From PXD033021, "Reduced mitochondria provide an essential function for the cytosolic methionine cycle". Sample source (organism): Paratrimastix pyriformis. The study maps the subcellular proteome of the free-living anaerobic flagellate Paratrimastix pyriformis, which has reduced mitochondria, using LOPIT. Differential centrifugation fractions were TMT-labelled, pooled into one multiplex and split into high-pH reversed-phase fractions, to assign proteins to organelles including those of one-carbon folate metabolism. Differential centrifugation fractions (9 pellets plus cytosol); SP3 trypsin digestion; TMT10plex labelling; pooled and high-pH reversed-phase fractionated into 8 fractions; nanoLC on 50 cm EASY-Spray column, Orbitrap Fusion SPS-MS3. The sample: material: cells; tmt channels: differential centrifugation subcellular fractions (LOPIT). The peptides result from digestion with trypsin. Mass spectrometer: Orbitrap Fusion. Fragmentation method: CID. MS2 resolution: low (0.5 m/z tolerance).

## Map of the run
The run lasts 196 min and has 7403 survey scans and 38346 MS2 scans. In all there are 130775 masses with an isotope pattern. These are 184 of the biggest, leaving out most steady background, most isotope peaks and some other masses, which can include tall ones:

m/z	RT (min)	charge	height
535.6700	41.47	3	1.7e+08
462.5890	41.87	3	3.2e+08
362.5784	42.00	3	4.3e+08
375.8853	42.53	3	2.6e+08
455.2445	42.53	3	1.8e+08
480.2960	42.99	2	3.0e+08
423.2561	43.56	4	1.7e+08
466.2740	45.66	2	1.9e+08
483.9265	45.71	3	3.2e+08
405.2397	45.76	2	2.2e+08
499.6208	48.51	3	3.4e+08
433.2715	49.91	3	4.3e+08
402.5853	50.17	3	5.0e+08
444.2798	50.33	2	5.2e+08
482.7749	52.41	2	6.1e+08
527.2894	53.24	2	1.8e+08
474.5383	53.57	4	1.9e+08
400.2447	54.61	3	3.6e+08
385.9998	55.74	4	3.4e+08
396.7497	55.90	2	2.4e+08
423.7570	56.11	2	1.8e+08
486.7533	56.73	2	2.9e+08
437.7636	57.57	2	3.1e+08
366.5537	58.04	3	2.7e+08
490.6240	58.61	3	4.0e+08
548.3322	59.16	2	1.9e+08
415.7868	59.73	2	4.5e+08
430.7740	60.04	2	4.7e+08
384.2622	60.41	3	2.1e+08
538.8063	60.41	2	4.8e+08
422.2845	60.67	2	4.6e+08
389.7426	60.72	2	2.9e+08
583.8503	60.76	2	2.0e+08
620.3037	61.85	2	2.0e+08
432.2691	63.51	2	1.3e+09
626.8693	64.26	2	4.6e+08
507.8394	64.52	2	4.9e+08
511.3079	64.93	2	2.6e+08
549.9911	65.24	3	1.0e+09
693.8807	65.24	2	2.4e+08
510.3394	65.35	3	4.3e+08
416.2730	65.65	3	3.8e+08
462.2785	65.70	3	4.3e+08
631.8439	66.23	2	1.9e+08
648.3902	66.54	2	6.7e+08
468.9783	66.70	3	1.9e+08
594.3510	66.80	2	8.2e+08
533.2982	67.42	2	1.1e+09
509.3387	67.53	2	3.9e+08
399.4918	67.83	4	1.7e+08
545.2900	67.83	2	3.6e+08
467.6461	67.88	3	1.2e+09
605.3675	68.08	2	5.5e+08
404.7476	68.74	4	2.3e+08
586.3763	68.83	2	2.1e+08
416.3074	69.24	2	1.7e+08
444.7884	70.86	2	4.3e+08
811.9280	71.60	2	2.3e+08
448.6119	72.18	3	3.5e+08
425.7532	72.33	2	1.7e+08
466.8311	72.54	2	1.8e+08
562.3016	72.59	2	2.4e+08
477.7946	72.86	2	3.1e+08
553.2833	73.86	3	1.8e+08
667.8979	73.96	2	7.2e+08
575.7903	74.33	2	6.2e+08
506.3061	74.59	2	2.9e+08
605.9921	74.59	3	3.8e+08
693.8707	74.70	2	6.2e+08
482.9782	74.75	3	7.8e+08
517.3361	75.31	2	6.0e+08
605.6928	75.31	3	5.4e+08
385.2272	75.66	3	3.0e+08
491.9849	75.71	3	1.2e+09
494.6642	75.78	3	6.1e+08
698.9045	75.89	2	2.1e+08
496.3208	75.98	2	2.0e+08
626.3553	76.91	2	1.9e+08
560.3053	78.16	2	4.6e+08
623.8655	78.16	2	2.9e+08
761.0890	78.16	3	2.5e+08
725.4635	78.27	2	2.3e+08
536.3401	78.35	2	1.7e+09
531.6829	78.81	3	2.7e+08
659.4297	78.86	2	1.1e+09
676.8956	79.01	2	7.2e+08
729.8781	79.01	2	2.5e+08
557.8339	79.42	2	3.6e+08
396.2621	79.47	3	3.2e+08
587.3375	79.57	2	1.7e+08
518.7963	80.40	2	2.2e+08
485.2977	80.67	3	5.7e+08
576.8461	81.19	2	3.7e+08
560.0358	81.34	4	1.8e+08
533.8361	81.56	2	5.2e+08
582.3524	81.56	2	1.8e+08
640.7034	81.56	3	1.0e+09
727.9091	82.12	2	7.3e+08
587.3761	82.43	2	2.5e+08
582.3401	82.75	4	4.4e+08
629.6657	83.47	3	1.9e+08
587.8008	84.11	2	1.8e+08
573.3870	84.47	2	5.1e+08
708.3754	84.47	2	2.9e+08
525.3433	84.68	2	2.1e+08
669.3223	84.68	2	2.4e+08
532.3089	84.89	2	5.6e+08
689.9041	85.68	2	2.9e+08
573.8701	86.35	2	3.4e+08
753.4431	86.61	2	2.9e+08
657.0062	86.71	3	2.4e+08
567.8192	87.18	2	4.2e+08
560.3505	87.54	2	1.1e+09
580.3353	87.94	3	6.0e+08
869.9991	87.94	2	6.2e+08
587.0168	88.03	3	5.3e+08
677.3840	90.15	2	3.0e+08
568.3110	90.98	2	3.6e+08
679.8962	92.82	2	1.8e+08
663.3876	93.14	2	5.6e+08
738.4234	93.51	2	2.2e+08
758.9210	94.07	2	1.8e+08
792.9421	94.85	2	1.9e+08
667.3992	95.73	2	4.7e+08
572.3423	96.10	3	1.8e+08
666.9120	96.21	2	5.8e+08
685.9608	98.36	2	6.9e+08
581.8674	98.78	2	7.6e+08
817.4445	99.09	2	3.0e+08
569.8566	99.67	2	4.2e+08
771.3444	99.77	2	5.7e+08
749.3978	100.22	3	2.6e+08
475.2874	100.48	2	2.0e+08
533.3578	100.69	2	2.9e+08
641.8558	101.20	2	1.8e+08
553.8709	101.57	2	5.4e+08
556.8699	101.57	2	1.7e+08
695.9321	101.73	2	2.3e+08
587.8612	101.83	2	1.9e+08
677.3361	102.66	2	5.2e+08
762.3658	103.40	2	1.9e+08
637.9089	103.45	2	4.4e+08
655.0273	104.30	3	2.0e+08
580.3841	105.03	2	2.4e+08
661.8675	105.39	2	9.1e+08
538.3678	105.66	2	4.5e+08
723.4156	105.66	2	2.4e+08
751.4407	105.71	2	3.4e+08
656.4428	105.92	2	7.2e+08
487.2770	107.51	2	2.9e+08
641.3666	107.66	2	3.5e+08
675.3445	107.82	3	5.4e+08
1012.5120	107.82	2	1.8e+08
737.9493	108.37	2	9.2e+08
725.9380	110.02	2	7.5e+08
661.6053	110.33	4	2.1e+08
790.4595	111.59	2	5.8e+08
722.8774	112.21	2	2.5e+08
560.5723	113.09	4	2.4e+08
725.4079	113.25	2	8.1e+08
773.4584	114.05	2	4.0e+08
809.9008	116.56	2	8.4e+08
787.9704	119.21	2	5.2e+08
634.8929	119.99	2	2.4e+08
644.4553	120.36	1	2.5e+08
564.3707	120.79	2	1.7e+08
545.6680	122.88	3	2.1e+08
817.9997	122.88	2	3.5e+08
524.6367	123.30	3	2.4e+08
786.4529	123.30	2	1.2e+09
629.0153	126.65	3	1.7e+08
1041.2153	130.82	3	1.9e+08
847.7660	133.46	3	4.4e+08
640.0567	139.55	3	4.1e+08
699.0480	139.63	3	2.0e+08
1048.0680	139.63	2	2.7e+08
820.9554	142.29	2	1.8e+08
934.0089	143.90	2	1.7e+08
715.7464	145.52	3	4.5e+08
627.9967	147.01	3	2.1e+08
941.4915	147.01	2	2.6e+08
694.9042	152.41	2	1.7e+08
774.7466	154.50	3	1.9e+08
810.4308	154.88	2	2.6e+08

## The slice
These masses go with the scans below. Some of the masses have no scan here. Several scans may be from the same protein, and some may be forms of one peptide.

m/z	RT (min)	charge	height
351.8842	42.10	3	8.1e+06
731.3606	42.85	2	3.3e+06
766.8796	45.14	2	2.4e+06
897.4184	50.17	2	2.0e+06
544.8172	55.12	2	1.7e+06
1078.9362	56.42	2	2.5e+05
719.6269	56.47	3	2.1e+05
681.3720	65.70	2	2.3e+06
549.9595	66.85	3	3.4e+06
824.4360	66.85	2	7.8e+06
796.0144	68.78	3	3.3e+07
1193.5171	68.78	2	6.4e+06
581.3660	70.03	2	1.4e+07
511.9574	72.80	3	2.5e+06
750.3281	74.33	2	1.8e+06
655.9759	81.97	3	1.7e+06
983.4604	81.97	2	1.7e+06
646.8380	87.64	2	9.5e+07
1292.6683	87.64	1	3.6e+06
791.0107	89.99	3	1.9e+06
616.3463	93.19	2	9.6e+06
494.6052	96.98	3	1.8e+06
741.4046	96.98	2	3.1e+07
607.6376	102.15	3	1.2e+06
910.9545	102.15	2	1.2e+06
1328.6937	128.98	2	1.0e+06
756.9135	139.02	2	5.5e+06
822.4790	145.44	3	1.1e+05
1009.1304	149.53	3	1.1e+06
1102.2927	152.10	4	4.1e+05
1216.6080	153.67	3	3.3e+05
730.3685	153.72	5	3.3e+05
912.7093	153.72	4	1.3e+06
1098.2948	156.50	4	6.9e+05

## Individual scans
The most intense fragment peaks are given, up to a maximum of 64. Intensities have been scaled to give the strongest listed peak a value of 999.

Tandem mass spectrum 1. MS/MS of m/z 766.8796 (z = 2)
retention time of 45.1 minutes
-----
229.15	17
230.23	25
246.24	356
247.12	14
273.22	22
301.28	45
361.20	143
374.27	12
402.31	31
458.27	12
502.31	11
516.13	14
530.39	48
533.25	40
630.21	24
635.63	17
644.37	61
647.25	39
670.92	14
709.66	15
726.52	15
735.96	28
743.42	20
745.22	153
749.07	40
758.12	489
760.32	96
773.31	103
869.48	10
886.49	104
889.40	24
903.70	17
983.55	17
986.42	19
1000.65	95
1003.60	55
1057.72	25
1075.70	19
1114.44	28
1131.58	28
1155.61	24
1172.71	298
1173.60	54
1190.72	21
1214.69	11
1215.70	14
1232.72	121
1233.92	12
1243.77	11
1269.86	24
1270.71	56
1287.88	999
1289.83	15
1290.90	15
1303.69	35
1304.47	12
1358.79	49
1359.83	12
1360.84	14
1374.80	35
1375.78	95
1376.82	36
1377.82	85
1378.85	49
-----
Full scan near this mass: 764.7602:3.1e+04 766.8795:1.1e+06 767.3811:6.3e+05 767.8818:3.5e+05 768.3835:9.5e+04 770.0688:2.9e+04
Peptide: [+229.1629]-ATQNELNGDDAR
Confidence: 99%
From: Glutamate dehydrogenase (PAPYR_6291, A0ABQ8UHX7)
Fragment matches: {"y2": 246.24, "y3": 361.20, "y5": 533.25, "y6": 647.25, "y7": 760.32, "y8": 889.40, "y9": 1003.60, "y10": 1131.58, "y11": 1232.72, "b1": 301.28, "b2": 402.31, "b3": 530.39, "b4": 644.37, "b5": 773.31, "b6": 886.49, "b7": 1000.65, "b8": 1057.72, "b9": 1172.71, "b10": 1287.88, "b11": 1358.79, "y6-NH3": 630.21, "y10-NH3": 1114.44, "b9-NH3": 1155.61, "b10-NH3": 1270.71, "a1": 273.22, "precursor-H2O^2": 758.12, "b9 iso1": 1173.60, "y11 iso1": 1233.92, "b11 iso1": 1359.83}

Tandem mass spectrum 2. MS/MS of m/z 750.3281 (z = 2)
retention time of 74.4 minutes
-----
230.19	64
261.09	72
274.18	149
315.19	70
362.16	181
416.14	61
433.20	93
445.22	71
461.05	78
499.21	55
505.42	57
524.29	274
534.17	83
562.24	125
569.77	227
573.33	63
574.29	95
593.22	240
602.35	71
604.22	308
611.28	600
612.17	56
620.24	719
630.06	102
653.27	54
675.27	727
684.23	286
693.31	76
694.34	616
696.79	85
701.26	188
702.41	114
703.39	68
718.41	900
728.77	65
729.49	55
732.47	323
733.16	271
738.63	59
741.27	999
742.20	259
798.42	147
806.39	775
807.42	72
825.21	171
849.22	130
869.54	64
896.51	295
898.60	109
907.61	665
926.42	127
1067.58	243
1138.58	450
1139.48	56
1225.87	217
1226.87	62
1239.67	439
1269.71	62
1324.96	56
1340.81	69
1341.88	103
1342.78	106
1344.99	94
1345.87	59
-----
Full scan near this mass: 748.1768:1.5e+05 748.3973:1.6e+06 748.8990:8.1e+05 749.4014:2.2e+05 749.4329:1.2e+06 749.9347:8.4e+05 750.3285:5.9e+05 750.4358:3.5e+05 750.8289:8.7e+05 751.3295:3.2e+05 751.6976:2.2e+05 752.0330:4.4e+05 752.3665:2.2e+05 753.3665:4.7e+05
Peptide: [+229.1629]-C[+57.0215]DVAMTC[+57.0215]ATQN
Confidence: 99%
From: Glutamate dehydrogenase (PAPYR_6291, A0ABQ8UHX7)
Fragment matches: {"y2": 261.09, "y4": 433.20, "y5": 593.22, "y6": 694.34, "y7": 825.21, "y8": 896.51, "b2": 505.42, "b3": 604.22, "b4": 675.27, "b5": 806.39, "b6": 907.61, "b7": 1067.58, "b8": 1138.58, "b9": 1239.67, "y4-NH3": 416.14, "y3 or a1": 362.16, "precursor-H2O^2": 741.27, "b8 iso1": 1139.48}

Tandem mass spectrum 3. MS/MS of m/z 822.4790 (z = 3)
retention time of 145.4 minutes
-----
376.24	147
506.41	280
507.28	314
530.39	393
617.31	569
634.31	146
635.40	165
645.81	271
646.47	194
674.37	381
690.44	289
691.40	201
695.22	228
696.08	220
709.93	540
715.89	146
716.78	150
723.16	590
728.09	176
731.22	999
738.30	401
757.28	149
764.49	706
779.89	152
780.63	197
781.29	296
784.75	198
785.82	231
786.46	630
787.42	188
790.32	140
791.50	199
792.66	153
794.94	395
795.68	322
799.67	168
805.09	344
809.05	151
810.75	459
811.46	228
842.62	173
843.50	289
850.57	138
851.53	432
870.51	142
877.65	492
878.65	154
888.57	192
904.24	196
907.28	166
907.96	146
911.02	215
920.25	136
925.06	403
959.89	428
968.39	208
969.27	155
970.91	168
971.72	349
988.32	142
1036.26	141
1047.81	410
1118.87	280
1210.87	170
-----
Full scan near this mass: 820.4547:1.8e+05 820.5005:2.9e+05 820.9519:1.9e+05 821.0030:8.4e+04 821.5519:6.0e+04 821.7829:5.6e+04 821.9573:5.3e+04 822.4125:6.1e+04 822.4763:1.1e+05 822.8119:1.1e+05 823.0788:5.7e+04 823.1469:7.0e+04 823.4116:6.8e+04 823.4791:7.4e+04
Peptide: [+229.1629]-TPEAIEVLQHAGLLFSPGK[+229.1629]
Confidence: 99%
From: Glutamate dehydrogenase (PAPYR_6291, A0ABQ8UHX7)
Fragment matches: {"y1": 376.24, "y3": 530.39, "y4": 617.31, "y5": 764.49, "y6": 877.65, "y8": 1047.81, "y9": 1118.87, "b6": 870.51, "b9": 1210.87, "b10^2": 674.37, "b11^2": 709.93, "b12^2": 738.30, "b13^2": 794.94, "b14^2": 851.53, "b15^2": 925.06, "b14-H2O^2 or a6": 842.62, "y6 iso1": 878.65}

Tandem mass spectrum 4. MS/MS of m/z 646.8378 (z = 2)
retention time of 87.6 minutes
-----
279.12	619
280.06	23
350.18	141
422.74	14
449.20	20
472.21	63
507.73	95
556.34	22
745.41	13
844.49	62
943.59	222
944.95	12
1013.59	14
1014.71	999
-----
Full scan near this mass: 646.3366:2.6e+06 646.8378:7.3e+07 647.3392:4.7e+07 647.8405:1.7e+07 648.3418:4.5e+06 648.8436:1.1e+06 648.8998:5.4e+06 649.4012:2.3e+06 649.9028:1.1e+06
Peptide: [+229.1629]-ATNNDVVAPY
Confidence: 90%
From: Glutamate dehydrogenase (PAPYR_6291, A0ABQ8UHX7)
Fragment matches: {"y2": 279.12, "y3": 350.18, "y4": 449.20, "b5": 745.41, "b6": 844.49, "b7": 943.59, "b8": 1014.71}

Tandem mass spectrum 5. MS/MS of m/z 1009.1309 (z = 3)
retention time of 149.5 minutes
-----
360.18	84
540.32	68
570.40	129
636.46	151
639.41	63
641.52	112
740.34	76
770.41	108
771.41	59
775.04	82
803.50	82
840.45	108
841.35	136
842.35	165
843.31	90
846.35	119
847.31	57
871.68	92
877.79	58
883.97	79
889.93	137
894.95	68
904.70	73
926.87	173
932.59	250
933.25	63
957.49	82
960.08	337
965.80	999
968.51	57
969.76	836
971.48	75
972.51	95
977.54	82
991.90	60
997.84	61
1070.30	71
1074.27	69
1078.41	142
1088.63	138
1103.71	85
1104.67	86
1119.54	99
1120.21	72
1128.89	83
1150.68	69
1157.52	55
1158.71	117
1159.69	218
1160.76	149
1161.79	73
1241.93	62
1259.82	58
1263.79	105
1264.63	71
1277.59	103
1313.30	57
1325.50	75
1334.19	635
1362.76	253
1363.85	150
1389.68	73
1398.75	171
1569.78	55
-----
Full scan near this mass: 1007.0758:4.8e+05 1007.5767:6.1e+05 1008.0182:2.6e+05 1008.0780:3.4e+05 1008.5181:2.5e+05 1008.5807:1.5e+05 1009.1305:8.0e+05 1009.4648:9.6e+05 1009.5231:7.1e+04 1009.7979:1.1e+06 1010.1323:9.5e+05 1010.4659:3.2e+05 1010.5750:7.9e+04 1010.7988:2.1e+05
Peptide: [+229.1629]-QLVANGC[+57.0215]MC[+57.0215]VGEGSNMGC[+57.0215]TPEAIEVL
Confidence: 90%
From: Glutamate dehydrogenase (PAPYR_6291, A0ABQ8UHX7)
Fragment matches: {"y3": 360.18, "y7": 770.41, "y8": 871.68, "y10": 1088.63, "b3": 570.40, "b4": 641.52, "b7": 972.51, "b8": 1103.71, "b9": 1263.79, "b10": 1362.76, "b12^2": 775.04, "b13^2": 803.50, "b16^2": 969.76, "b18^2": 1078.41, "b19^2": 1128.89, "b15-H2O^2": 894.95, "b19-H2O^2": 1119.54, "y7 iso1": 771.41, "b9 iso1": 1264.63, "b10 iso1": 1363.85}

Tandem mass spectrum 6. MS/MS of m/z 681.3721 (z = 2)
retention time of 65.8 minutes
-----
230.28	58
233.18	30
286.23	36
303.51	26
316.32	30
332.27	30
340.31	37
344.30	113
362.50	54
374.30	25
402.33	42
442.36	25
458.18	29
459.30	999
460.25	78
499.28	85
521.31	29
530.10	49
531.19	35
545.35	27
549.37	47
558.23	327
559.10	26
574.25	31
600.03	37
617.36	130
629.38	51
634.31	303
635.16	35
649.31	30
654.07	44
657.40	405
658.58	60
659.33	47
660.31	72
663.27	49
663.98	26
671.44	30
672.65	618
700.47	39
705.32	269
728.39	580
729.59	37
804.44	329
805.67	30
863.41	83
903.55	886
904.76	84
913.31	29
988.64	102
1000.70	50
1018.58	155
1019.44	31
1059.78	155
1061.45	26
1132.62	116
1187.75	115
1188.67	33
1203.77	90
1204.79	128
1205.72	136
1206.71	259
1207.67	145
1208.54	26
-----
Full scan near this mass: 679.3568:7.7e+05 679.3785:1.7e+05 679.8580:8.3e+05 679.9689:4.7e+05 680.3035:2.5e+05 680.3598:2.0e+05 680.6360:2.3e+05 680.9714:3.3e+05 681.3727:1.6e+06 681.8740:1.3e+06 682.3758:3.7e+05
Peptide: [+229.1629]-NDVVAPYAQR
Confidence: 99%
From: Glutamate dehydrogenase (PAPYR_6291, A0ABQ8UHX7)
Fragment matches: {"y3": 374.30, "y5": 634.31, "y6": 705.32, "y7": 804.44, "y8": 903.55, "y9": 1018.58, "b1": 344.30, "b2": 459.30, "b3": 558.23, "b4": 657.40, "b5": 728.39, "b7": 988.64, "b8": 1059.78, "b9": 1187.75, "y2-NH3": 286.23, "y5-NH3": 617.36, "y9-H2O": 1000.70, "b2-NH3": 442.36, "a1": 316.32, "a4": 629.38, "a5": 700.47, "precursor-H2O^2": 672.65, "b2 iso1": 460.25, "b3 iso1": 559.10, "y5 iso1": 635.16, "b4 iso1": 658.58, "b5 iso1": 729.59, "y9 iso1": 1019.44, "b9 iso1": 1188.67}

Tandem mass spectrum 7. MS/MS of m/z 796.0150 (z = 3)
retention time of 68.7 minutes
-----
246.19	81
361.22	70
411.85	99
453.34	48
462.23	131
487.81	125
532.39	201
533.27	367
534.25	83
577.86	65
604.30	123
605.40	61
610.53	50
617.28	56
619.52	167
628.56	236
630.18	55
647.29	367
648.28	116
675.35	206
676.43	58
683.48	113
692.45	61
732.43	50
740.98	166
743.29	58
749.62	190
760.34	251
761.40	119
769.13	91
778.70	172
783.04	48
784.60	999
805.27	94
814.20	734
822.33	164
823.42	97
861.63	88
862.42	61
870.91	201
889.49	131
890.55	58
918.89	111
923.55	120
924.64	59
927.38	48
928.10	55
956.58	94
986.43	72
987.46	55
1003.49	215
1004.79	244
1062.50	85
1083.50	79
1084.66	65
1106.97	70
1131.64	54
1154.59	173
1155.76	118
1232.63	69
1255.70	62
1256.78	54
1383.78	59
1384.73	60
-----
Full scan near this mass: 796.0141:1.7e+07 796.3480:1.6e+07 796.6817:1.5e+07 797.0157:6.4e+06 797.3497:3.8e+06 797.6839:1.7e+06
Relative to scan 1, the neutral mass is about 853.28 Da heavier. The peaks in common include scan 1's y3, y5, y6, y7, y8, y9, y10 and y11. Shifted by that mass: that scan's b1 to 1154.59 (b8 here), b2 to 1255.70 (b9 here).
Peptide: [+229.1629]-C[+57.0215]DVAM[+15.9949]TC[+57.0215]ATQNELNGDDAR
Confidence: 99%
From: Glutamate dehydrogenase (PAPYR_6291, A0ABQ8UHX7)
Fragment matches: {"y2": 246.19, "y3": 361.22, "y5": 533.27, "y6": 647.29, "y7": 760.34, "y8": 889.49, "y9": 1003.49, "y10": 1131.64, "y11": 1232.63, "y13^2": 732.43, "y14^2": 783.04, "b3": 604.30, "b4": 675.35, "b5": 822.33, "b5^2": 411.85, "b6": 923.55, "b7": 1083.50, "b8": 1154.59, "b9": 1255.70, "b9^2": 628.56, "b10^2": 692.45, "b11^2": 749.62, "b12^2": 814.20, "b14^2": 927.38, "y6-NH3": 630.18, "y7-NH3": 743.29, "y9-NH3": 986.43, "b9-H2O^2": 619.52, "b10-H2O^2": 683.48, "b13-H2O^2": 861.63, "b14-H2O^2 or b14-NH3^2": 918.89, "y5 iso1": 534.25, "b3 iso1": 605.40, "y6 iso1": 648.28, "b4 iso1": 676.43, "y7 iso1": 761.40, "b5 iso1": 823.42, "y8 iso1": 890.55, "b6 iso1": 924.64, "y9-NH3 iso1": 987.46, "b7 iso1": 1084.66, "b8 iso1": 1155.76, "b9 iso1": 1256.78}

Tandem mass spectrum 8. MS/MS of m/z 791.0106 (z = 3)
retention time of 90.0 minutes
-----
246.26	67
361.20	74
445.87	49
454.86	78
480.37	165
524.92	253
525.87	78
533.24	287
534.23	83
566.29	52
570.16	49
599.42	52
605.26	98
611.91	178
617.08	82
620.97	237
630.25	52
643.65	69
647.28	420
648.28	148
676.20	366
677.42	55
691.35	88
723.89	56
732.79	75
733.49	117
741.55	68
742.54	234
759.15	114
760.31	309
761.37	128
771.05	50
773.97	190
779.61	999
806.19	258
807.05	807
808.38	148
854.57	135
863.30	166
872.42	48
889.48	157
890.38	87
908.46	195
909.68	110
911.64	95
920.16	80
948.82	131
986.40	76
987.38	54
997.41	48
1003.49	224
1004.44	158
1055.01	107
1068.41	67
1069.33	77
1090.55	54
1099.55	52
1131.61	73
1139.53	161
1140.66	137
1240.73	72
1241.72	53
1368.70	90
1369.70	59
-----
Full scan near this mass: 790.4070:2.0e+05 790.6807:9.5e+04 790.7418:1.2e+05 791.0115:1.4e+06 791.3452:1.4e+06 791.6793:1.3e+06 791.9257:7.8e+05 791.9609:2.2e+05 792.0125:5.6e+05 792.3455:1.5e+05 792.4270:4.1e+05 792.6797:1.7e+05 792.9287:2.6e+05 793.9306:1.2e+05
Peptide: no confident match

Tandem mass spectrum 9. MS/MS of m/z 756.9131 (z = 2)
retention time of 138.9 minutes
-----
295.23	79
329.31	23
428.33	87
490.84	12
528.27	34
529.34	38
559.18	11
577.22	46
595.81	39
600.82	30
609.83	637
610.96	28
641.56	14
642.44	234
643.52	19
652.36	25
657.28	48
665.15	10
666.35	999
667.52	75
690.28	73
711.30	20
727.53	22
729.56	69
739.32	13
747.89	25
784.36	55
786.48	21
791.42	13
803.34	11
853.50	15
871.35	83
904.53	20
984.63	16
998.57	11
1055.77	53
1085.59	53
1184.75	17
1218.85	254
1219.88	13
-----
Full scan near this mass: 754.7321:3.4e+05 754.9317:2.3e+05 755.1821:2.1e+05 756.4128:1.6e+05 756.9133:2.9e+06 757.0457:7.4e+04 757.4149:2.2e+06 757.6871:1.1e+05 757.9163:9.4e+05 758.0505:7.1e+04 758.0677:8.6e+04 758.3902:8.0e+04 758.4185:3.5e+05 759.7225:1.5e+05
Peptide: [+229.1629]-VVTISGPDGYIY
Confidence: 99%
From: Glutamate dehydrogenase (PAPYR_6291, A0ABQ8UHX7)
Fragment matches: {"y2": 295.23, "y6": 727.53, "y7": 784.36, "y8": 871.35, "y10": 1085.59, "b1": 329.31, "b2": 428.33, "b3": 529.34, "b4": 642.44, "b5": 729.56, "b6": 786.48, "b9": 1055.77, "b10": 1218.85, "precursor-H2O^2": 747.89, "b4 iso1": 643.52, "b10 iso1": 1219.88}

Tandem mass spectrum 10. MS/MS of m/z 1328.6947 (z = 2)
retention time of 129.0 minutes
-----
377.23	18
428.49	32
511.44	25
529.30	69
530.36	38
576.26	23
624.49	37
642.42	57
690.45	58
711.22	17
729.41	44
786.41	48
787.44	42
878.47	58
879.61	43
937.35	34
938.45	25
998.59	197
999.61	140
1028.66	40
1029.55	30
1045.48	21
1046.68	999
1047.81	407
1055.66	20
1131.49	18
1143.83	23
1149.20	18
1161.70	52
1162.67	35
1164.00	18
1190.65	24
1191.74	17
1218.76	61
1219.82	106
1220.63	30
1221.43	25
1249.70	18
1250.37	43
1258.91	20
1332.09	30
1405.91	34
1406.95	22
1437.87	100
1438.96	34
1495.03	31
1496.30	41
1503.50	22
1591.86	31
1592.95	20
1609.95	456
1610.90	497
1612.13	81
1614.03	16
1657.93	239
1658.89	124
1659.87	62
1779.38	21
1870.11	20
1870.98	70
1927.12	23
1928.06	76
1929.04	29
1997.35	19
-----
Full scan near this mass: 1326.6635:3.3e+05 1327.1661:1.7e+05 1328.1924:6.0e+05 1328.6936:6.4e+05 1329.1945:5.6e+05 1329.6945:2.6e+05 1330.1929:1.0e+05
Peptide: [+229.1629]-VVTISGPDGYIYDPAGMNAEK[+229.1629] isolated at M+1
Confidence: 99%
From: Glutamate dehydrogenase (PAPYR_6291, A0ABQ8UHX7)
Fragment matches: {"y3": 576.26, "y4": 690.45, "y6": 878.47, "y8": 1046.68, "y9": 1161.70, "y11": 1437.87, "y13": 1657.93, "y15": 1870.11, "y16": 1927.12, "b2": 428.49, "b3": 529.30, "b4": 642.42, "b5": 729.41, "b6": 786.41, "b8": 998.59, "b9": 1055.66, "b10": 1218.76, "b12": 1495.03, "b13": 1609.95, "y8-H2O": 1028.66, "b3-H2O": 511.44, "b4-H2O": 624.49, "b13-H2O": 1591.86, "a10": 1190.65, "b8 iso1": 999.61, "y8 iso1": 1047.81, "y9 iso1": 1162.67, "y11 iso1": 1438.96, "b13-H2O iso1": 1592.95, "b13 iso1": 1610.90, "y13 iso1": 1658.89}

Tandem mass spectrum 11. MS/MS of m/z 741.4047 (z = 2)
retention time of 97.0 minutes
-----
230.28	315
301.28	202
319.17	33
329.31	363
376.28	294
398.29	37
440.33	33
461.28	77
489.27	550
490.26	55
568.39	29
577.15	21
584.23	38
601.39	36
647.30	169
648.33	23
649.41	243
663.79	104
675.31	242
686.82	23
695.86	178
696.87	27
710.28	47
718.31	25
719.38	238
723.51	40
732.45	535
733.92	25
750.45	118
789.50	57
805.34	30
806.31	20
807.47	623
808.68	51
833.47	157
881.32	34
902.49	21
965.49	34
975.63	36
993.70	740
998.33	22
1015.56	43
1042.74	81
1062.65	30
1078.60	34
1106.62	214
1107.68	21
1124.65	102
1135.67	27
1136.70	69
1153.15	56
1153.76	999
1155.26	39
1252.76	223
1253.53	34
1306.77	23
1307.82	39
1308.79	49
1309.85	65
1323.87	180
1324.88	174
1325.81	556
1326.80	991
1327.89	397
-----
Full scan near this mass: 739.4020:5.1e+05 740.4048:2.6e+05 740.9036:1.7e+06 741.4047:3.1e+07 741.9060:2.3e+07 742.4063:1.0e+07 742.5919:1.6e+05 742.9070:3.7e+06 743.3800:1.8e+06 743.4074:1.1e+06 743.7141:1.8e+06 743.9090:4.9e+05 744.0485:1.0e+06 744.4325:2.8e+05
Peptide: [+229.1629]-VC[+57.0215]WGTC[+57.0215]LK[+229.1629]
Confidence: 99%
From: Glutamate dehydrogenase (PAPYR_6291, A0ABQ8UHX7)
Fragment matches: {"y1": 376.28, "y3": 649.41, "y4": 750.45, "y5": 807.47, "y6": 993.70, "y7": 1153.76, "b1": 329.31, "b2": 489.27, "b3": 675.31, "b5": 833.47, "b7": 1106.62, "y5-H2O": 789.50, "y7-H2O": 1135.67, "a1": 301.28, "a2": 461.28, "a3": 647.30, "a6": 965.49, "a7": 1078.60, "b2 iso1": 490.26, "b7 iso1": 1107.68}

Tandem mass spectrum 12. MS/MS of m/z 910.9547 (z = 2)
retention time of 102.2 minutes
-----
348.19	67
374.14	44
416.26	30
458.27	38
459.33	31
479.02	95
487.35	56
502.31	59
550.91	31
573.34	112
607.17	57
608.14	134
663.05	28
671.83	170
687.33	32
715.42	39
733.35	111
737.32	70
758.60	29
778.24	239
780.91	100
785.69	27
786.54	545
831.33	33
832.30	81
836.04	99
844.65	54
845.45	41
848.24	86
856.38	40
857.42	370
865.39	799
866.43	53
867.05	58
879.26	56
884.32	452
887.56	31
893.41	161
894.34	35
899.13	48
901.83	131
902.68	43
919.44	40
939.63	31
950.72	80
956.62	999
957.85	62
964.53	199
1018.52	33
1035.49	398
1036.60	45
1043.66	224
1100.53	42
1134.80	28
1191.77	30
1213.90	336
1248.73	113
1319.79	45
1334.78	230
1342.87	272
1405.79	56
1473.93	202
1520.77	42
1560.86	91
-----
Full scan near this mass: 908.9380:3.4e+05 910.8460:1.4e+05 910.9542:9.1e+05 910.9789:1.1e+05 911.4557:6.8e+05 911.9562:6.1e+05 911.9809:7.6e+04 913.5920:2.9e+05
Peptide: [+229.1629]-ASNAGGVAVSGLEMSQN
Confidence: 99%
From: Glutamate dehydrogenase (PAPYR_6291, A0ABQ8UHX7)
Fragment matches: {"y3": 348.19, "y4": 479.02, "y5": 608.14, "y7": 778.24, "y8": 865.39, "y9": 964.53, "y10": 1035.49, "y11": 1134.80, "y12": 1191.77, "y13": 1248.73, "y14": 1319.79, "y16": 1520.77, "b3": 502.31, "b4": 573.34, "b6": 687.33, "b7": 786.54, "b8": 857.42, "b9": 956.62, "b10": 1043.66, "b11": 1100.53, "b12": 1213.90, "b13": 1342.87, "b14": 1473.93, "b15": 1560.86, "y10-NH3": 1018.52, "b9-NH3": 939.63, "a7": 758.60, "precursor-H2O^2": 901.83, "y8 iso1": 866.43, "y10 iso1": 1036.60}

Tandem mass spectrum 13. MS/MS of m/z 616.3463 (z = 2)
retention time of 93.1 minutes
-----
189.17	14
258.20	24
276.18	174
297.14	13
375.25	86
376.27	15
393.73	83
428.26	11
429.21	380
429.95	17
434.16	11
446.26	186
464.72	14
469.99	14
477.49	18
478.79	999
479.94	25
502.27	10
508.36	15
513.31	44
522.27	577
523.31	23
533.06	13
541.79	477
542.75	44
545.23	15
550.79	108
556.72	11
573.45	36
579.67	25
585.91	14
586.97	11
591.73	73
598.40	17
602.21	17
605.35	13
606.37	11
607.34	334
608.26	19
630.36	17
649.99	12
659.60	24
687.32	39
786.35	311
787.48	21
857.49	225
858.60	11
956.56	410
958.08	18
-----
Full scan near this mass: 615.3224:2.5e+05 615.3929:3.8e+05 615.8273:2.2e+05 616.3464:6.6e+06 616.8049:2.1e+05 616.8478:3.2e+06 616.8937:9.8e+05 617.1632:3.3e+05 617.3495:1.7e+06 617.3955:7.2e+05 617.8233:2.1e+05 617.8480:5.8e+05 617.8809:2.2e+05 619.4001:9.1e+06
Compared with scan 12, the neutral mass is about 589.22 Da lighter. The peaks in common include scan 12's b4, b6, b7, b8 and b9. Moved by the same mass: that scan's y7 to 189.17 (y2 here), y8 to 276.18 (y3 here), y9 to 375.25 (y4 here), y10 to 446.26 (y5 here).
Peptide: [+229.1629]-ASNAGGVAVSGL
Confidence: 99%
From: Glutamate dehydrogenase (PAPYR_6291, A0ABQ8UHX7)
Fragment matches: {"y2": 189.17, "y3": 276.18, "y4": 375.25, "y5": 446.26, "b4": 573.45, "b6": 687.32, "b7": 786.35, "b8": 857.49, "b9": 956.56, "y3-H2O": 258.20, "precursor-H2O^2": 607.34, "y4 iso1": 376.27, "b7 iso1": 787.48, "b8 iso1": 858.60}

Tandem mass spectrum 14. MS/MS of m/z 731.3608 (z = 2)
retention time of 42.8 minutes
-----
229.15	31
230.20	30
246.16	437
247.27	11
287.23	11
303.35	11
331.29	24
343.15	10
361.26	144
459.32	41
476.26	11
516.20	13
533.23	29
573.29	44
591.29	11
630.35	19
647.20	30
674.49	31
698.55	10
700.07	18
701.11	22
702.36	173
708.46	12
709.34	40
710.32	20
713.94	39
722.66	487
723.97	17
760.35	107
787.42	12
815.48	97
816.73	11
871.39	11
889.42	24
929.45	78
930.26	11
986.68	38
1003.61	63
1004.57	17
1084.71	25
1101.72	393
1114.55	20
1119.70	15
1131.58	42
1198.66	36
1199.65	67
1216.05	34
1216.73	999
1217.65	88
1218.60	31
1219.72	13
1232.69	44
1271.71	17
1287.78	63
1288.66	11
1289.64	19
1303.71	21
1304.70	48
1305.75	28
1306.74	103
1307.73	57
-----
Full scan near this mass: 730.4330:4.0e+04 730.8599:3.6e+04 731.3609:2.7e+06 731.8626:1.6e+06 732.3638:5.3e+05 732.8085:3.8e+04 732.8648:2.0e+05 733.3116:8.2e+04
Relative to scan 1, the neutral mass is about 71.04 Da lighter. The peaks in common include scan 1's y2, y3, y5, y6, y7, y8, y9 and y10. Moved by the same mass: scan 1's b2 to 331.29 (b1 here), b4 to 573.29 (b3 here), b5 to 702.36 (b4 here), b6 to 815.48 (b5 here), b7 to 929.45 (b6 here).
Peptide: [+229.1629]-TQNELNGDDAR
Confidence: 99%
From: Glutamate dehydrogenase (PAPYR_6291, A0ABQ8UHX7)
Fragment matches: {"y2": 246.16, "y3": 361.26, "y5": 533.23, "y6": 647.20, "y7": 760.35, "y8": 889.42, "y9": 1003.61, "y10": 1131.58, "b1": 331.29, "b3": 573.29, "b4": 702.36, "b5": 815.48, "b6": 929.45, "b7": 986.68, "b8": 1101.72, "b9": 1216.73, "b10": 1287.78, "y2-NH3": 229.15, "y10-NH3": 1114.55, "b8-NH3": 1084.71, "b9-H2O": 1198.66, "b9-NH3": 1199.65, "a4": 674.49, "precursor-H2O^2": 722.66, "b6 iso1": 930.26, "y9 iso1": 1004.57, "b9 iso1": 1217.65, "b10 iso1": 1288.66}

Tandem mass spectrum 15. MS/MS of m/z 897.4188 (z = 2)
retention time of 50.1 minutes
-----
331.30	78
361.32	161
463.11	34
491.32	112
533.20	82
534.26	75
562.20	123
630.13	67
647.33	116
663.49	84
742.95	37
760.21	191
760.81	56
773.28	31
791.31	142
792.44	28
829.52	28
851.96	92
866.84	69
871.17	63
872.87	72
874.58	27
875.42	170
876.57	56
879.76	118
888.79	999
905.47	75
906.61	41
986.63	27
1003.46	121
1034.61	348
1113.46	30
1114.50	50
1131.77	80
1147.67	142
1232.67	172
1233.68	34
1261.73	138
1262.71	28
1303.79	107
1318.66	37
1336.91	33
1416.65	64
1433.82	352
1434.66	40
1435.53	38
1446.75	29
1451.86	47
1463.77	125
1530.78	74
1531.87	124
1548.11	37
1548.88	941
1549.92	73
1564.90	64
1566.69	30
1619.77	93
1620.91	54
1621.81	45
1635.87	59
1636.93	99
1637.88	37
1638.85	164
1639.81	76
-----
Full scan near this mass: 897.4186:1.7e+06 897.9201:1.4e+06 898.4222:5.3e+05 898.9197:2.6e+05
Relative to scan 1, the neutral mass is about 261.08 Da heavier. The peaks in common include scan 1's y3, y5, y6, y7, y9, y10 and y11. Moved by the same mass: that scan's b1 to 562.20 (b3 here), b2 to 663.49 (b4 here), b3 to 791.31 (b5 here), b4 to 905.47 (b6 here), b5 to 1034.61 (b7 here).
Peptide: [+229.1629]-TC[+57.0215]ATQNELNGDDAR
Confidence: 99%
From: Glutamate dehydrogenase (PAPYR_6291, A0ABQ8UHX7)
Fragment matches: {"y3": 361.32, "y5": 533.20, "y6": 647.33, "y7": 760.21, "y9": 1003.46, "y10": 1131.77, "y11": 1232.67, "y12": 1303.79, "y13": 1463.77, "b1": 331.30, "b2": 491.32, "b3": 562.20, "b4": 663.49, "b5": 791.31, "b6": 905.47, "b7": 1034.61, "b8": 1147.67, "b9": 1261.73, "b10": 1318.66, "b11": 1433.82, "b12": 1548.88, "b13": 1619.77, "y9-NH3": 986.63, "y10-H2O": 1113.46, "y10-NH3": 1114.50, "y13-NH3": 1446.75, "b11-NH3": 1416.65, "b12-H2O": 1530.78, "b12-NH3": 1531.87, "precursor-H2O^2": 888.79, "b5 iso1": 792.44, "b6 iso1": 906.61, "b9 iso1": 1262.71, "b11 iso1": 1434.66, "b12 iso1": 1549.92, "b13 iso1": 1620.91}

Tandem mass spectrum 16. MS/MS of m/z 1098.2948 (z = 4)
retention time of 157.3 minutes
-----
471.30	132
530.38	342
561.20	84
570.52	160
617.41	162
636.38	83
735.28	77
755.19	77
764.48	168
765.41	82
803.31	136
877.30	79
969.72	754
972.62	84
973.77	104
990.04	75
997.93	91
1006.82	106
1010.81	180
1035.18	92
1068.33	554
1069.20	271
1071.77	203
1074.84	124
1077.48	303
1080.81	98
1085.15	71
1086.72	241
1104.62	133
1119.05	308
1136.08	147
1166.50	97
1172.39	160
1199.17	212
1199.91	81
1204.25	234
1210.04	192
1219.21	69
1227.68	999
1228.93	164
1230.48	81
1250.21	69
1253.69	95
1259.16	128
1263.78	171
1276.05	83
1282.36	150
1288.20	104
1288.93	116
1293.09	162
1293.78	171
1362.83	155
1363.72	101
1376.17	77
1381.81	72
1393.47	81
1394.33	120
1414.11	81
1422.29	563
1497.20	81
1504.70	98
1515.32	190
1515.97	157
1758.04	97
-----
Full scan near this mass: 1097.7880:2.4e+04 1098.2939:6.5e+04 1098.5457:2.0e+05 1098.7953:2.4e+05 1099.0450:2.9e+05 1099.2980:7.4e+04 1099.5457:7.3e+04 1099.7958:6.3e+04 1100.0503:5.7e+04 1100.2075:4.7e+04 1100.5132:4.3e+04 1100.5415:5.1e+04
Compared with scan 5, the neutral mass is about 1364.78 Da heavier. Recurring here: that scan's b3, b7, b9, b10 and b16^2.
Peptide: [+229.1629]-QLVANGC[+57.0215]MC[+57.0215]VGEGSNMGC[+57.0215]TPEAIEVLQHAGLLFSPGK[+229.1629]
Confidence: 90%
From: Glutamate dehydrogenase (PAPYR_6291, A0ABQ8UHX7)
Fragment matches: {"y3": 530.38, "y4": 617.41, "y5": 764.48, "y12": 1497.20, "y18^2": 1068.33, "y19^2": 1119.05, "y22^2": 1293.09, "y24^2": 1393.47, "b2": 471.30, "b3": 570.52, "b7": 972.62, "b9": 1263.78, "b10": 1362.83, "b16^2": 969.72, "y7-NH3": 973.77, "b8-NH3": 1086.72, "y5 iso1": 765.41, "b10 iso1": 1363.72}

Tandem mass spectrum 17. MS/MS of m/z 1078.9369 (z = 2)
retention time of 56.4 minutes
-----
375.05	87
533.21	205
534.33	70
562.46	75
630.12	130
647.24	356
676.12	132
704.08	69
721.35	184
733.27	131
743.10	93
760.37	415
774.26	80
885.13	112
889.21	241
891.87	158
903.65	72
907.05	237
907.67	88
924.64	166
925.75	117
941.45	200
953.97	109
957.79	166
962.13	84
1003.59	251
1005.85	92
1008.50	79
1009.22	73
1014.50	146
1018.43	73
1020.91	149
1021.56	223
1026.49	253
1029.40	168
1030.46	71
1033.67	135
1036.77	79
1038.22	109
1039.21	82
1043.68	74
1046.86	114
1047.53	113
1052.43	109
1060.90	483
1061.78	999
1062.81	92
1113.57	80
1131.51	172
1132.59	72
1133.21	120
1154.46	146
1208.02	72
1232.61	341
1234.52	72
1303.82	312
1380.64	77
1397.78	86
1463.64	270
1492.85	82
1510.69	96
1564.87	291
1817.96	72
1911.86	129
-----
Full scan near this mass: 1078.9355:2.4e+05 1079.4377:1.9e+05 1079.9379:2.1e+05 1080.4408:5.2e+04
Compared with scan 7, the neutral mass is about 229.16 Da lighter. Shared peaks include that scan's y5, y6, y7, y8, y9, y10 and y11. Moved by the same mass: that scan's b3 to 375.05, b9 to 1026.49.
Peptide: C[+57.0215]DVAM[+15.9949]TC[+57.0215]ATQNELNGDDAR
Confidence: 99%
From: Glutamate dehydrogenase (PAPYR_6291, A0ABQ8UHX7)
Fragment matches: {"y5": 533.21, "y6": 647.24, "y7": 760.37, "y8": 889.21, "y9": 1003.59, "y10": 1131.51, "y11": 1232.61, "y12": 1303.82, "y13": 1463.64, "y14": 1564.87, "y16^2": 891.87, "y17^2": 941.45, "b3": 375.05, "b9": 1026.49, "b10": 1154.46, "b12": 1397.78, "b13": 1510.69, "b17": 1911.86, "y10-H2O": 1113.57, "b6-H2O": 676.12, "b9-H2O": 1008.50, "b12-NH3": 1380.64, "y5 iso1": 534.33, "y10 iso1": 1132.59}

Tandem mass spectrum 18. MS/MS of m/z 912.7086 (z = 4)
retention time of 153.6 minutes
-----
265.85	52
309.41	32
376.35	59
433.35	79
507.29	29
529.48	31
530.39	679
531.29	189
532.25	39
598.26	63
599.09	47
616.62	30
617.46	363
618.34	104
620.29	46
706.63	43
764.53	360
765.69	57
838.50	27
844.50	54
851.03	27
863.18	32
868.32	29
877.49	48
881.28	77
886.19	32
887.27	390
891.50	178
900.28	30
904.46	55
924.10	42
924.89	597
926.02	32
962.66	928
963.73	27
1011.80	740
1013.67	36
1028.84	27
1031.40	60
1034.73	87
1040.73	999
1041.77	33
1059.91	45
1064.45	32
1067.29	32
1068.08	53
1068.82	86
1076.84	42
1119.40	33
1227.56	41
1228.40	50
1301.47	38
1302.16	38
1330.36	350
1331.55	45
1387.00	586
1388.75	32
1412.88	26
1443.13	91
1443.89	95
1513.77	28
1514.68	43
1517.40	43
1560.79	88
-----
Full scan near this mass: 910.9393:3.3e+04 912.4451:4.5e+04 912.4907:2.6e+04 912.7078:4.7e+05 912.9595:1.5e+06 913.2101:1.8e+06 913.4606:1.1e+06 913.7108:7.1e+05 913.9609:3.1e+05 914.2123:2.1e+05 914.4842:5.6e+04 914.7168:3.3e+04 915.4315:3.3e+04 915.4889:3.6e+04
Compared with scan 16, this peptide measures about 742.34 Da lighter. Shared peaks include scan 16's y3, y4 and y5. Shifted by that mass: that scan's b10 to 620.29 (b3 here).
Peptide: [+229.1629]-MC[+57.0215]VGEGSNMGC[+57.0215]TPEAIEVLQHAGLLFSPGK[+229.1629]
Confidence: 99%
From: Glutamate dehydrogenase (PAPYR_6291, A0ABQ8UHX7)
Fragment matches: {"y1": 376.35, "y2": 433.35, "y3": 530.39, "y3^2": 265.85, "y4": 617.46, "y4^2": 309.41, "y5": 764.53, "y6": 877.49, "y14^2": 863.18, "b3": 620.29, "b8": 1064.45, "b12": 1513.77, "b16^2": 962.66, "b25^2": 1443.13, "y25-H2O^2": 1412.88, "y3 iso1": 531.29, "y4 iso1": 618.34, "y5 iso1": 765.69}

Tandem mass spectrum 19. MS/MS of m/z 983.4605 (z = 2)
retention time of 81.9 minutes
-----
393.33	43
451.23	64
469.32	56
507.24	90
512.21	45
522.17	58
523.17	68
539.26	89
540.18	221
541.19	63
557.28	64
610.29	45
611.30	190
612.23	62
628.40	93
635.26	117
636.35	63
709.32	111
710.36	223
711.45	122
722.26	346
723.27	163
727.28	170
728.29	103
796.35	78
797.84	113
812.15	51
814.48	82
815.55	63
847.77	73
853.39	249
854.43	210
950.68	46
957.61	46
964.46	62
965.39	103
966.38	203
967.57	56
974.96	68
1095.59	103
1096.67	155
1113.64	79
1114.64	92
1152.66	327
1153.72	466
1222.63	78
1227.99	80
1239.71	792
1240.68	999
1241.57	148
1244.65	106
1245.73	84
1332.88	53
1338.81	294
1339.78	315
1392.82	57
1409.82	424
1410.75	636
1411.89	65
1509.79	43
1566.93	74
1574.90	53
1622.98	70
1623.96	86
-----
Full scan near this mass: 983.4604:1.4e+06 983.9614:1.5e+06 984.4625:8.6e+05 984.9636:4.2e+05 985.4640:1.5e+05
Peptide: ASNAGGVAVSGLEMSQNSMR
Confidence: 99%
From: Glutamate dehydrogenase (PAPYR_6291, A0ABQ8UHX7)
Fragment matches: {"y3": 393.33, "y4": 507.24, "y5": 635.26, "y6": 722.26, "y7": 853.39, "y9": 1095.59, "y10": 1152.66, "y11": 1239.71, "y12": 1338.81, "y13": 1409.82, "y16": 1622.98, "y16^2": 812.15, "y17^2": 847.77, "b7": 557.28, "b8": 628.40, "b9": 727.28, "b10": 814.48, "b13": 1113.64, "b14": 1244.65, "y8-H2O": 964.46, "y8-NH3": 965.39, "y11-NH3": 1222.63, "y13-NH3": 1392.82, "b7-H2O": 539.26, "b7-NH3": 540.18, "b8-H2O": 610.29, "b8-NH3": 611.30, "b9-H2O": 709.32, "b9-NH3": 710.36, "b10-H2O": 796.35, "b12-H2O": 966.38, "b13-NH3": 1096.67, "b7-NH3 iso1": 541.19, "b8-NH3 iso1": 612.23, "y5 iso1": 636.35, "b9-NH3 iso1": 711.45, "y6 iso1": 723.27, "b9 iso1": 728.29, "b14 iso1": 1245.73, "y16 iso1": 1623.96}

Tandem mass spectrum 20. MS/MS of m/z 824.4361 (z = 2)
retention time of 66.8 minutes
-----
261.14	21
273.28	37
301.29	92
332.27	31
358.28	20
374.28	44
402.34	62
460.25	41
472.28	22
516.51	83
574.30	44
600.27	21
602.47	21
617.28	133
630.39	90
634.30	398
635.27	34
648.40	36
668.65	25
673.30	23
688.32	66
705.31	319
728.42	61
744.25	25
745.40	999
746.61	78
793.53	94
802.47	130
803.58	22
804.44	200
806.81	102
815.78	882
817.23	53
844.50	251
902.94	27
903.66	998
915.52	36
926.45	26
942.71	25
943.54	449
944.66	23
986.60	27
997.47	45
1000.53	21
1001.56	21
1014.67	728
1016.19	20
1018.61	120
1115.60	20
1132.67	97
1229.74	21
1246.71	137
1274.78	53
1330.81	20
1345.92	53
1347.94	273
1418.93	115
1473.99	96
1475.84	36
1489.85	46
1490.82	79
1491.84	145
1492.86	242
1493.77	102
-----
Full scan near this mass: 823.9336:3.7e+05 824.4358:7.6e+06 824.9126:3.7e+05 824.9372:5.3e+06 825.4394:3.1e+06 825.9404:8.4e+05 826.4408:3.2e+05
Against scan 6, this peptide measures about 286.13 Da heavier. Recurring here: scan 6's y5, y6, y7, y8 and y9. Moved by the same mass: scan 6's b1 to 630.39 (b4 here), b2 to 745.40 (b5 here), b3 to 844.50 (b6 here), b4 to 943.54 (b7 here), b5 to 1014.67 (b8 here).
Peptide: [+229.1629]-ATNNDVVAPYAQR
Confidence: 99%
From: Glutamate dehydrogenase (PAPYR_6291, A0ABQ8UHX7)
Fragment matches: {"y5": 634.30, "y6": 705.31, "y7": 804.44, "y8": 903.66, "y9": 1018.61, "y10": 1132.67, "y11": 1246.71, "b1": 301.29, "b2": 402.34, "b3": 516.51, "b4": 630.39, "b5": 745.40, "b6": 844.50, "b7": 943.54, "b8": 1014.67, "b10": 1274.78, "b12": 1473.99, "y5-NH3": 617.28, "y6-NH3": 688.32, "y9-H2O": 1000.53, "y10-NH3": 1115.60, "y11-NH3": 1229.74, "y12-NH3": 1330.81, "b5-NH3": 728.42, "a1": 273.28, "a4": 602.47, "a7": 915.52, "a8": 986.60, "precursor-H2O^2": 815.78, "y5 iso1": 635.27, "b7 iso1": 944.66}

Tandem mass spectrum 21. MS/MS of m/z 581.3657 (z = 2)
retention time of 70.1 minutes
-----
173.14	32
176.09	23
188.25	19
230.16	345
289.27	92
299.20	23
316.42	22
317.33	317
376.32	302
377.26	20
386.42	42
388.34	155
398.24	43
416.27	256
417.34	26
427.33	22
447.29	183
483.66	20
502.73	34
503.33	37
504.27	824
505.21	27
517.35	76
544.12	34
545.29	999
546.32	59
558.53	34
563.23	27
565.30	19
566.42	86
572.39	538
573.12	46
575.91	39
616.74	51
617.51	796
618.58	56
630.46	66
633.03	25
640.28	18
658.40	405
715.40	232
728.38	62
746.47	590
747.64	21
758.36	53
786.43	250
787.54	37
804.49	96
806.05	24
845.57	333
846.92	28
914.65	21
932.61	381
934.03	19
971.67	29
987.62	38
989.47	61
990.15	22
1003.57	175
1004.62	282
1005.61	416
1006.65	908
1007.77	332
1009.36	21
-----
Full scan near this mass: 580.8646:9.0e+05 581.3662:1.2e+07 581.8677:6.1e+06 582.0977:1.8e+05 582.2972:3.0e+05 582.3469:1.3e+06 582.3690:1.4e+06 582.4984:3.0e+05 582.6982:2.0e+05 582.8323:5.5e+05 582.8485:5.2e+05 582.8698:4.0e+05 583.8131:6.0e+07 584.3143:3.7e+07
Peptide: [+229.1629]-SVELGAK[+229.1629]
Confidence: 99%
From: Glutamate dehydrogenase (PAPYR_6291, A0ABQ8UHX7)
Fragment matches: {"y1": 376.32, "y2": 447.29, "y3": 504.27, "y4": 617.51, "y5": 746.47, "y6": 845.57, "b1": 317.33, "b2": 416.27, "b3": 545.29, "b4": 658.40, "b5": 715.40, "b6": 786.43, "y5-H2O": 728.38, "b2-H2O": 398.24, "a1": 289.27, "a2": 388.34, "a3": 517.35, "precursor-H2O^2": 572.39, "y1 iso1": 377.26, "b2 iso1": 417.34, "y3 iso1": 505.21, "b3 iso1": 546.32, "y4 iso1": 618.58, "y5 iso1": 747.64, "b6 iso1": 787.54}

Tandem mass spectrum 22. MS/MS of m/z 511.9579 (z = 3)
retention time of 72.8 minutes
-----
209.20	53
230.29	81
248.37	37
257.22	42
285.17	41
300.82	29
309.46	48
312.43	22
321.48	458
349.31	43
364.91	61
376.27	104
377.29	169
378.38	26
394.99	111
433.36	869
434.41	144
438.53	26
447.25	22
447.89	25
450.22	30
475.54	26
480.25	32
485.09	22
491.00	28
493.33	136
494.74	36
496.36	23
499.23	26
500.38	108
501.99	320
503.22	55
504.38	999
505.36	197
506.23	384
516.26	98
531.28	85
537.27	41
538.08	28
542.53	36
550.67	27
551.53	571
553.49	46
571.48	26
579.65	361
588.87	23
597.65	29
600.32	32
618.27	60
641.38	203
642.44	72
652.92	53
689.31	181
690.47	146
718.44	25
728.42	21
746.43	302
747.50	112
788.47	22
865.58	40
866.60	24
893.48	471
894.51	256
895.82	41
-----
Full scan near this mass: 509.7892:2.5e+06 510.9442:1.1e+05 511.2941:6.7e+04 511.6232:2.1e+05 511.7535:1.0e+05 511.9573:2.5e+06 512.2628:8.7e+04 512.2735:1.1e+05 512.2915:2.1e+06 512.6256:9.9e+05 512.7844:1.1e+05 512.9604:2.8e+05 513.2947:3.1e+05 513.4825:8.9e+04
Peptide: [+229.1629]-FPGSQFHAGK[+229.1629]
Confidence: 99%
From: Glutamate dehydrogenase (PAPYR_6291, A0ABQ8UHX7)
Fragment matches: {"y1": 376.27, "y2": 433.36, "y3": 504.38, "y4": 641.38, "y4^2": 321.48, "y5": 788.47, "y5^2": 394.99, "b1": 377.29, "b3": 531.28, "b4": 618.27, "b5": 746.43, "b6": 893.48, "b6^2": 447.25, "b7^2": 516.26, "b8^2": 551.53, "y7-H2O^2": 493.33, "b4-H2O": 600.32, "b5-H2O": 728.42, "a1": 349.31, "y9^2 or b9^2": 579.65, "precursor-H2O^3": 506.23, "b1 iso1": 378.38, "y2 iso1": 434.41, "y3 iso1": 505.36, "y4 iso1": 642.44, "b5 iso1": 747.50, "b6 iso1": 894.51}

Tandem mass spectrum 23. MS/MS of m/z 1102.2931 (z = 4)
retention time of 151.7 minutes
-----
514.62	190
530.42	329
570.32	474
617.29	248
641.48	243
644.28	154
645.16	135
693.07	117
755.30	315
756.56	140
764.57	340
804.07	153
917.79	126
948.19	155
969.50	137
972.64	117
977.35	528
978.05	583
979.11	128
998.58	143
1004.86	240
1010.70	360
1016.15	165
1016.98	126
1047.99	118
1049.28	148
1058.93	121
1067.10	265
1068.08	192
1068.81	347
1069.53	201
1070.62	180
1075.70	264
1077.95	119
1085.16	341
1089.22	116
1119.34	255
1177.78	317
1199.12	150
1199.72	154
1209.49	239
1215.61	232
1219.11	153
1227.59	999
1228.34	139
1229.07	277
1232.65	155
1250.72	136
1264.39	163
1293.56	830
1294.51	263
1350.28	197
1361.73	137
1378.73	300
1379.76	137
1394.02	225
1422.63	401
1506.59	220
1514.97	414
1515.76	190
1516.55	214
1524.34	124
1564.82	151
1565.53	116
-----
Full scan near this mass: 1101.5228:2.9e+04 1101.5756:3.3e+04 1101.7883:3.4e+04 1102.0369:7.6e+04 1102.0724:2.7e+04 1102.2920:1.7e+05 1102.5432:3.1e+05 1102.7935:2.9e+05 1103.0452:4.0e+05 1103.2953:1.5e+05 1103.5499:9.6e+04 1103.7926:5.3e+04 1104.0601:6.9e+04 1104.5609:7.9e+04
Relative to scan 16, this peptide measures about 15.99 Da heavier. Recurring here: scan 16's b3, y3, y4 and y5. Shifted by that mass: that scan's b10 to 1378.73.
Peptide: [+229.1629]-QLVANGC[+57.0215]M[+15.9949]C[+57.0215]VGEGSNMGC[+57.0215]TPEAIEVLQHAGLLFSPGK[+229.1629]
Confidence: 80%
Lower-ranked matches: [+229.1629]-QLVANGC[+57.0215]MC[+57.0215]VGEGSNM[+15.9949]GC[+57.0215]TPEAIEVLQHAGLLFSPGK[+229.1629], probability 10%
Positional isomers that this scan does not fully resolve.
From: Glutamate dehydrogenase (PAPYR_6291, A0ABQ8UHX7)
Fragment matches for the first candidate: {"y3": 530.42, "y4": 617.29, "y5": 764.57, "y21^2": 1227.59, "y27^2": 1514.97, "b3": 570.32, "b4": 641.48, "b5": 755.30, "b10": 1378.73, "b7 or y7-H2O": 972.64, "y31^3 or y20^2": 1199.12, "b10 iso1": 1379.76}

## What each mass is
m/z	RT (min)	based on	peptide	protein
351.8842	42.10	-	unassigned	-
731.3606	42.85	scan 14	[+229.1629]-TQNELNGDDAR	Glutamate dehydrogenase (A0ABQ8UHX7)
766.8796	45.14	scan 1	[+229.1629]-ATQNELNGDDAR	Glutamate dehydrogenase (A0ABQ8UHX7)
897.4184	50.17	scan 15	[+229.1629]-TC[+57.0215]ATQNELNGDDAR	Glutamate dehydrogenase (A0ABQ8UHX7)
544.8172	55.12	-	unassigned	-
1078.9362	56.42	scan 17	C[+57.0215]DVAM[+15.9949]TC[+57.0215]ATQNELNGDDAR	Glutamate dehydrogenase (A0ABQ8UHX7)
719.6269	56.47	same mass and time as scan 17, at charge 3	C[+57.0215]DVAM[+15.9949]TC[+57.0215]ATQNELNGDDAR	Glutamate dehydrogenase (A0ABQ8UHX7)
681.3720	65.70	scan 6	[+229.1629]-NDVVAPYAQR	Glutamate dehydrogenase (A0ABQ8UHX7)
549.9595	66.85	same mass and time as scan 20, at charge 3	[+229.1629]-ATNNDVVAPYAQR	Glutamate dehydrogenase (A0ABQ8UHX7)
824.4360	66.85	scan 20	[+229.1629]-ATNNDVVAPYAQR	Glutamate dehydrogenase (A0ABQ8UHX7)
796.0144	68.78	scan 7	[+229.1629]-C[+57.0215]DVAM[+15.9949]TC[+57.0215]ATQNELNGDDAR	Glutamate dehydrogenase (A0ABQ8UHX7)
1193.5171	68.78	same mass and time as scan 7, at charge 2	[+229.1629]-C[+57.0215]DVAM[+15.9949]TC[+57.0215]ATQNELNGDDAR	Glutamate dehydrogenase (A0ABQ8UHX7)
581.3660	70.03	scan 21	[+229.1629]-SVELGAK[+229.1629]	Glutamate dehydrogenase (A0ABQ8UHX7)
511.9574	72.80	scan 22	[+229.1629]-FPGSQFHAGK[+229.1629]	Glutamate dehydrogenase (A0ABQ8UHX7)
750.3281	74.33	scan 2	[+229.1629]-C[+57.0215]DVAMTC[+57.0215]ATQN	Glutamate dehydrogenase (A0ABQ8UHX7)
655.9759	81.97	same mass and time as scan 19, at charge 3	ASNAGGVAVSGLEMSQNSMR	Glutamate dehydrogenase (A0ABQ8UHX7)
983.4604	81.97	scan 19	ASNAGGVAVSGLEMSQNSMR	Glutamate dehydrogenase (A0ABQ8UHX7)
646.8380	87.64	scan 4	[+229.1629]-ATNNDVVAPY	Glutamate dehydrogenase (A0ABQ8UHX7)
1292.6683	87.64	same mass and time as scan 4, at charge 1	[+229.1629]-ATNNDVVAPY	Glutamate dehydrogenase (A0ABQ8UHX7)
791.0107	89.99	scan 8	unassigned	-
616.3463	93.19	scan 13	[+229.1629]-ASNAGGVAVSGL	Glutamate dehydrogenase (A0ABQ8UHX7)
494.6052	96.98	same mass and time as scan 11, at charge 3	[+229.1629]-VC[+57.0215]WGTC[+57.0215]LK[+229.1629]	Glutamate dehydrogenase (A0ABQ8UHX7)
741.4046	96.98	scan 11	[+229.1629]-VC[+57.0215]WGTC[+57.0215]LK[+229.1629]	Glutamate dehydrogenase (A0ABQ8UHX7)
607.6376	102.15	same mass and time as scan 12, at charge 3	[+229.1629]-ASNAGGVAVSGLEMSQN	Glutamate dehydrogenase (A0ABQ8UHX7)
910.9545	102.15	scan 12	[+229.1629]-ASNAGGVAVSGLEMSQN	Glutamate dehydrogenase (A0ABQ8UHX7)
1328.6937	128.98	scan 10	[+229.1629]-VVTISGPDGYIYDPAGMNAEK[+229.1629] isolated at M+1	Glutamate dehydrogenase (A0ABQ8UHX7)
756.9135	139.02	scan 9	[+229.1629]-VVTISGPDGYIY	Glutamate dehydrogenase (A0ABQ8UHX7)
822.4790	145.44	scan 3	[+229.1629]-TPEAIEVLQHAGLLFSPGK[+229.1629]	Glutamate dehydrogenase (A0ABQ8UHX7)
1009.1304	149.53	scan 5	[+229.1629]-QLVANGC[+57.0215]MC[+57.0215]VGEGSNMGC[+57.0215]TPEAIEVL	Glutamate dehydrogenase (A0ABQ8UHX7)
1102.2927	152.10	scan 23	[+229.1629]-QLVANGC[+57.0215]M[+15.9949]C[+57.0215]VGEGSNMGC[+57.0215]TPEAIEVLQHAGLLFSPGK[+229.1629] (site uncertain)	Glutamate dehydrogenase (A0ABQ8UHX7)
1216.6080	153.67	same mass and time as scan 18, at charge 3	[+229.1629]-MC[+57.0215]VGEGSNMGC[+57.0215]TPEAIEVLQHAGLLFSPGK[+229.1629]	Glutamate dehydrogenase (A0ABQ8UHX7)
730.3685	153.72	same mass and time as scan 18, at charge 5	[+229.1629]-MC[+57.0215]VGEGSNMGC[+57.0215]TPEAIEVLQHAGLLFSPGK[+229.1629]	Glutamate dehydrogenase (A0ABQ8UHX7)
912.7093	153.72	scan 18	[+229.1629]-MC[+57.0215]VGEGSNMGC[+57.0215]TPEAIEVLQHAGLLFSPGK[+229.1629]	Glutamate dehydrogenase (A0ABQ8UHX7)
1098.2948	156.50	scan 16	[+229.1629]-QLVANGC[+57.0215]MC[+57.0215]VGEGSNMGC[+57.0215]TPEAIEVLQHAGLLFSPGK[+229.1629]	Glutamate dehydrogenase (A0ABQ8UHX7)

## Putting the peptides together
- Scans 1, 2, 3, 4, 5, 6, 7, 9, 10, 11, 12, 13, 14, 15, 16, 17, 18, 19, 20, 21, 22 and 23: 20 peptides of Glutamate dehydrogenase (PAPYR_6291, A0ABQ8UHX7). These scans cover residues 241-276, 285-307 and 314-389 of its 447 residues.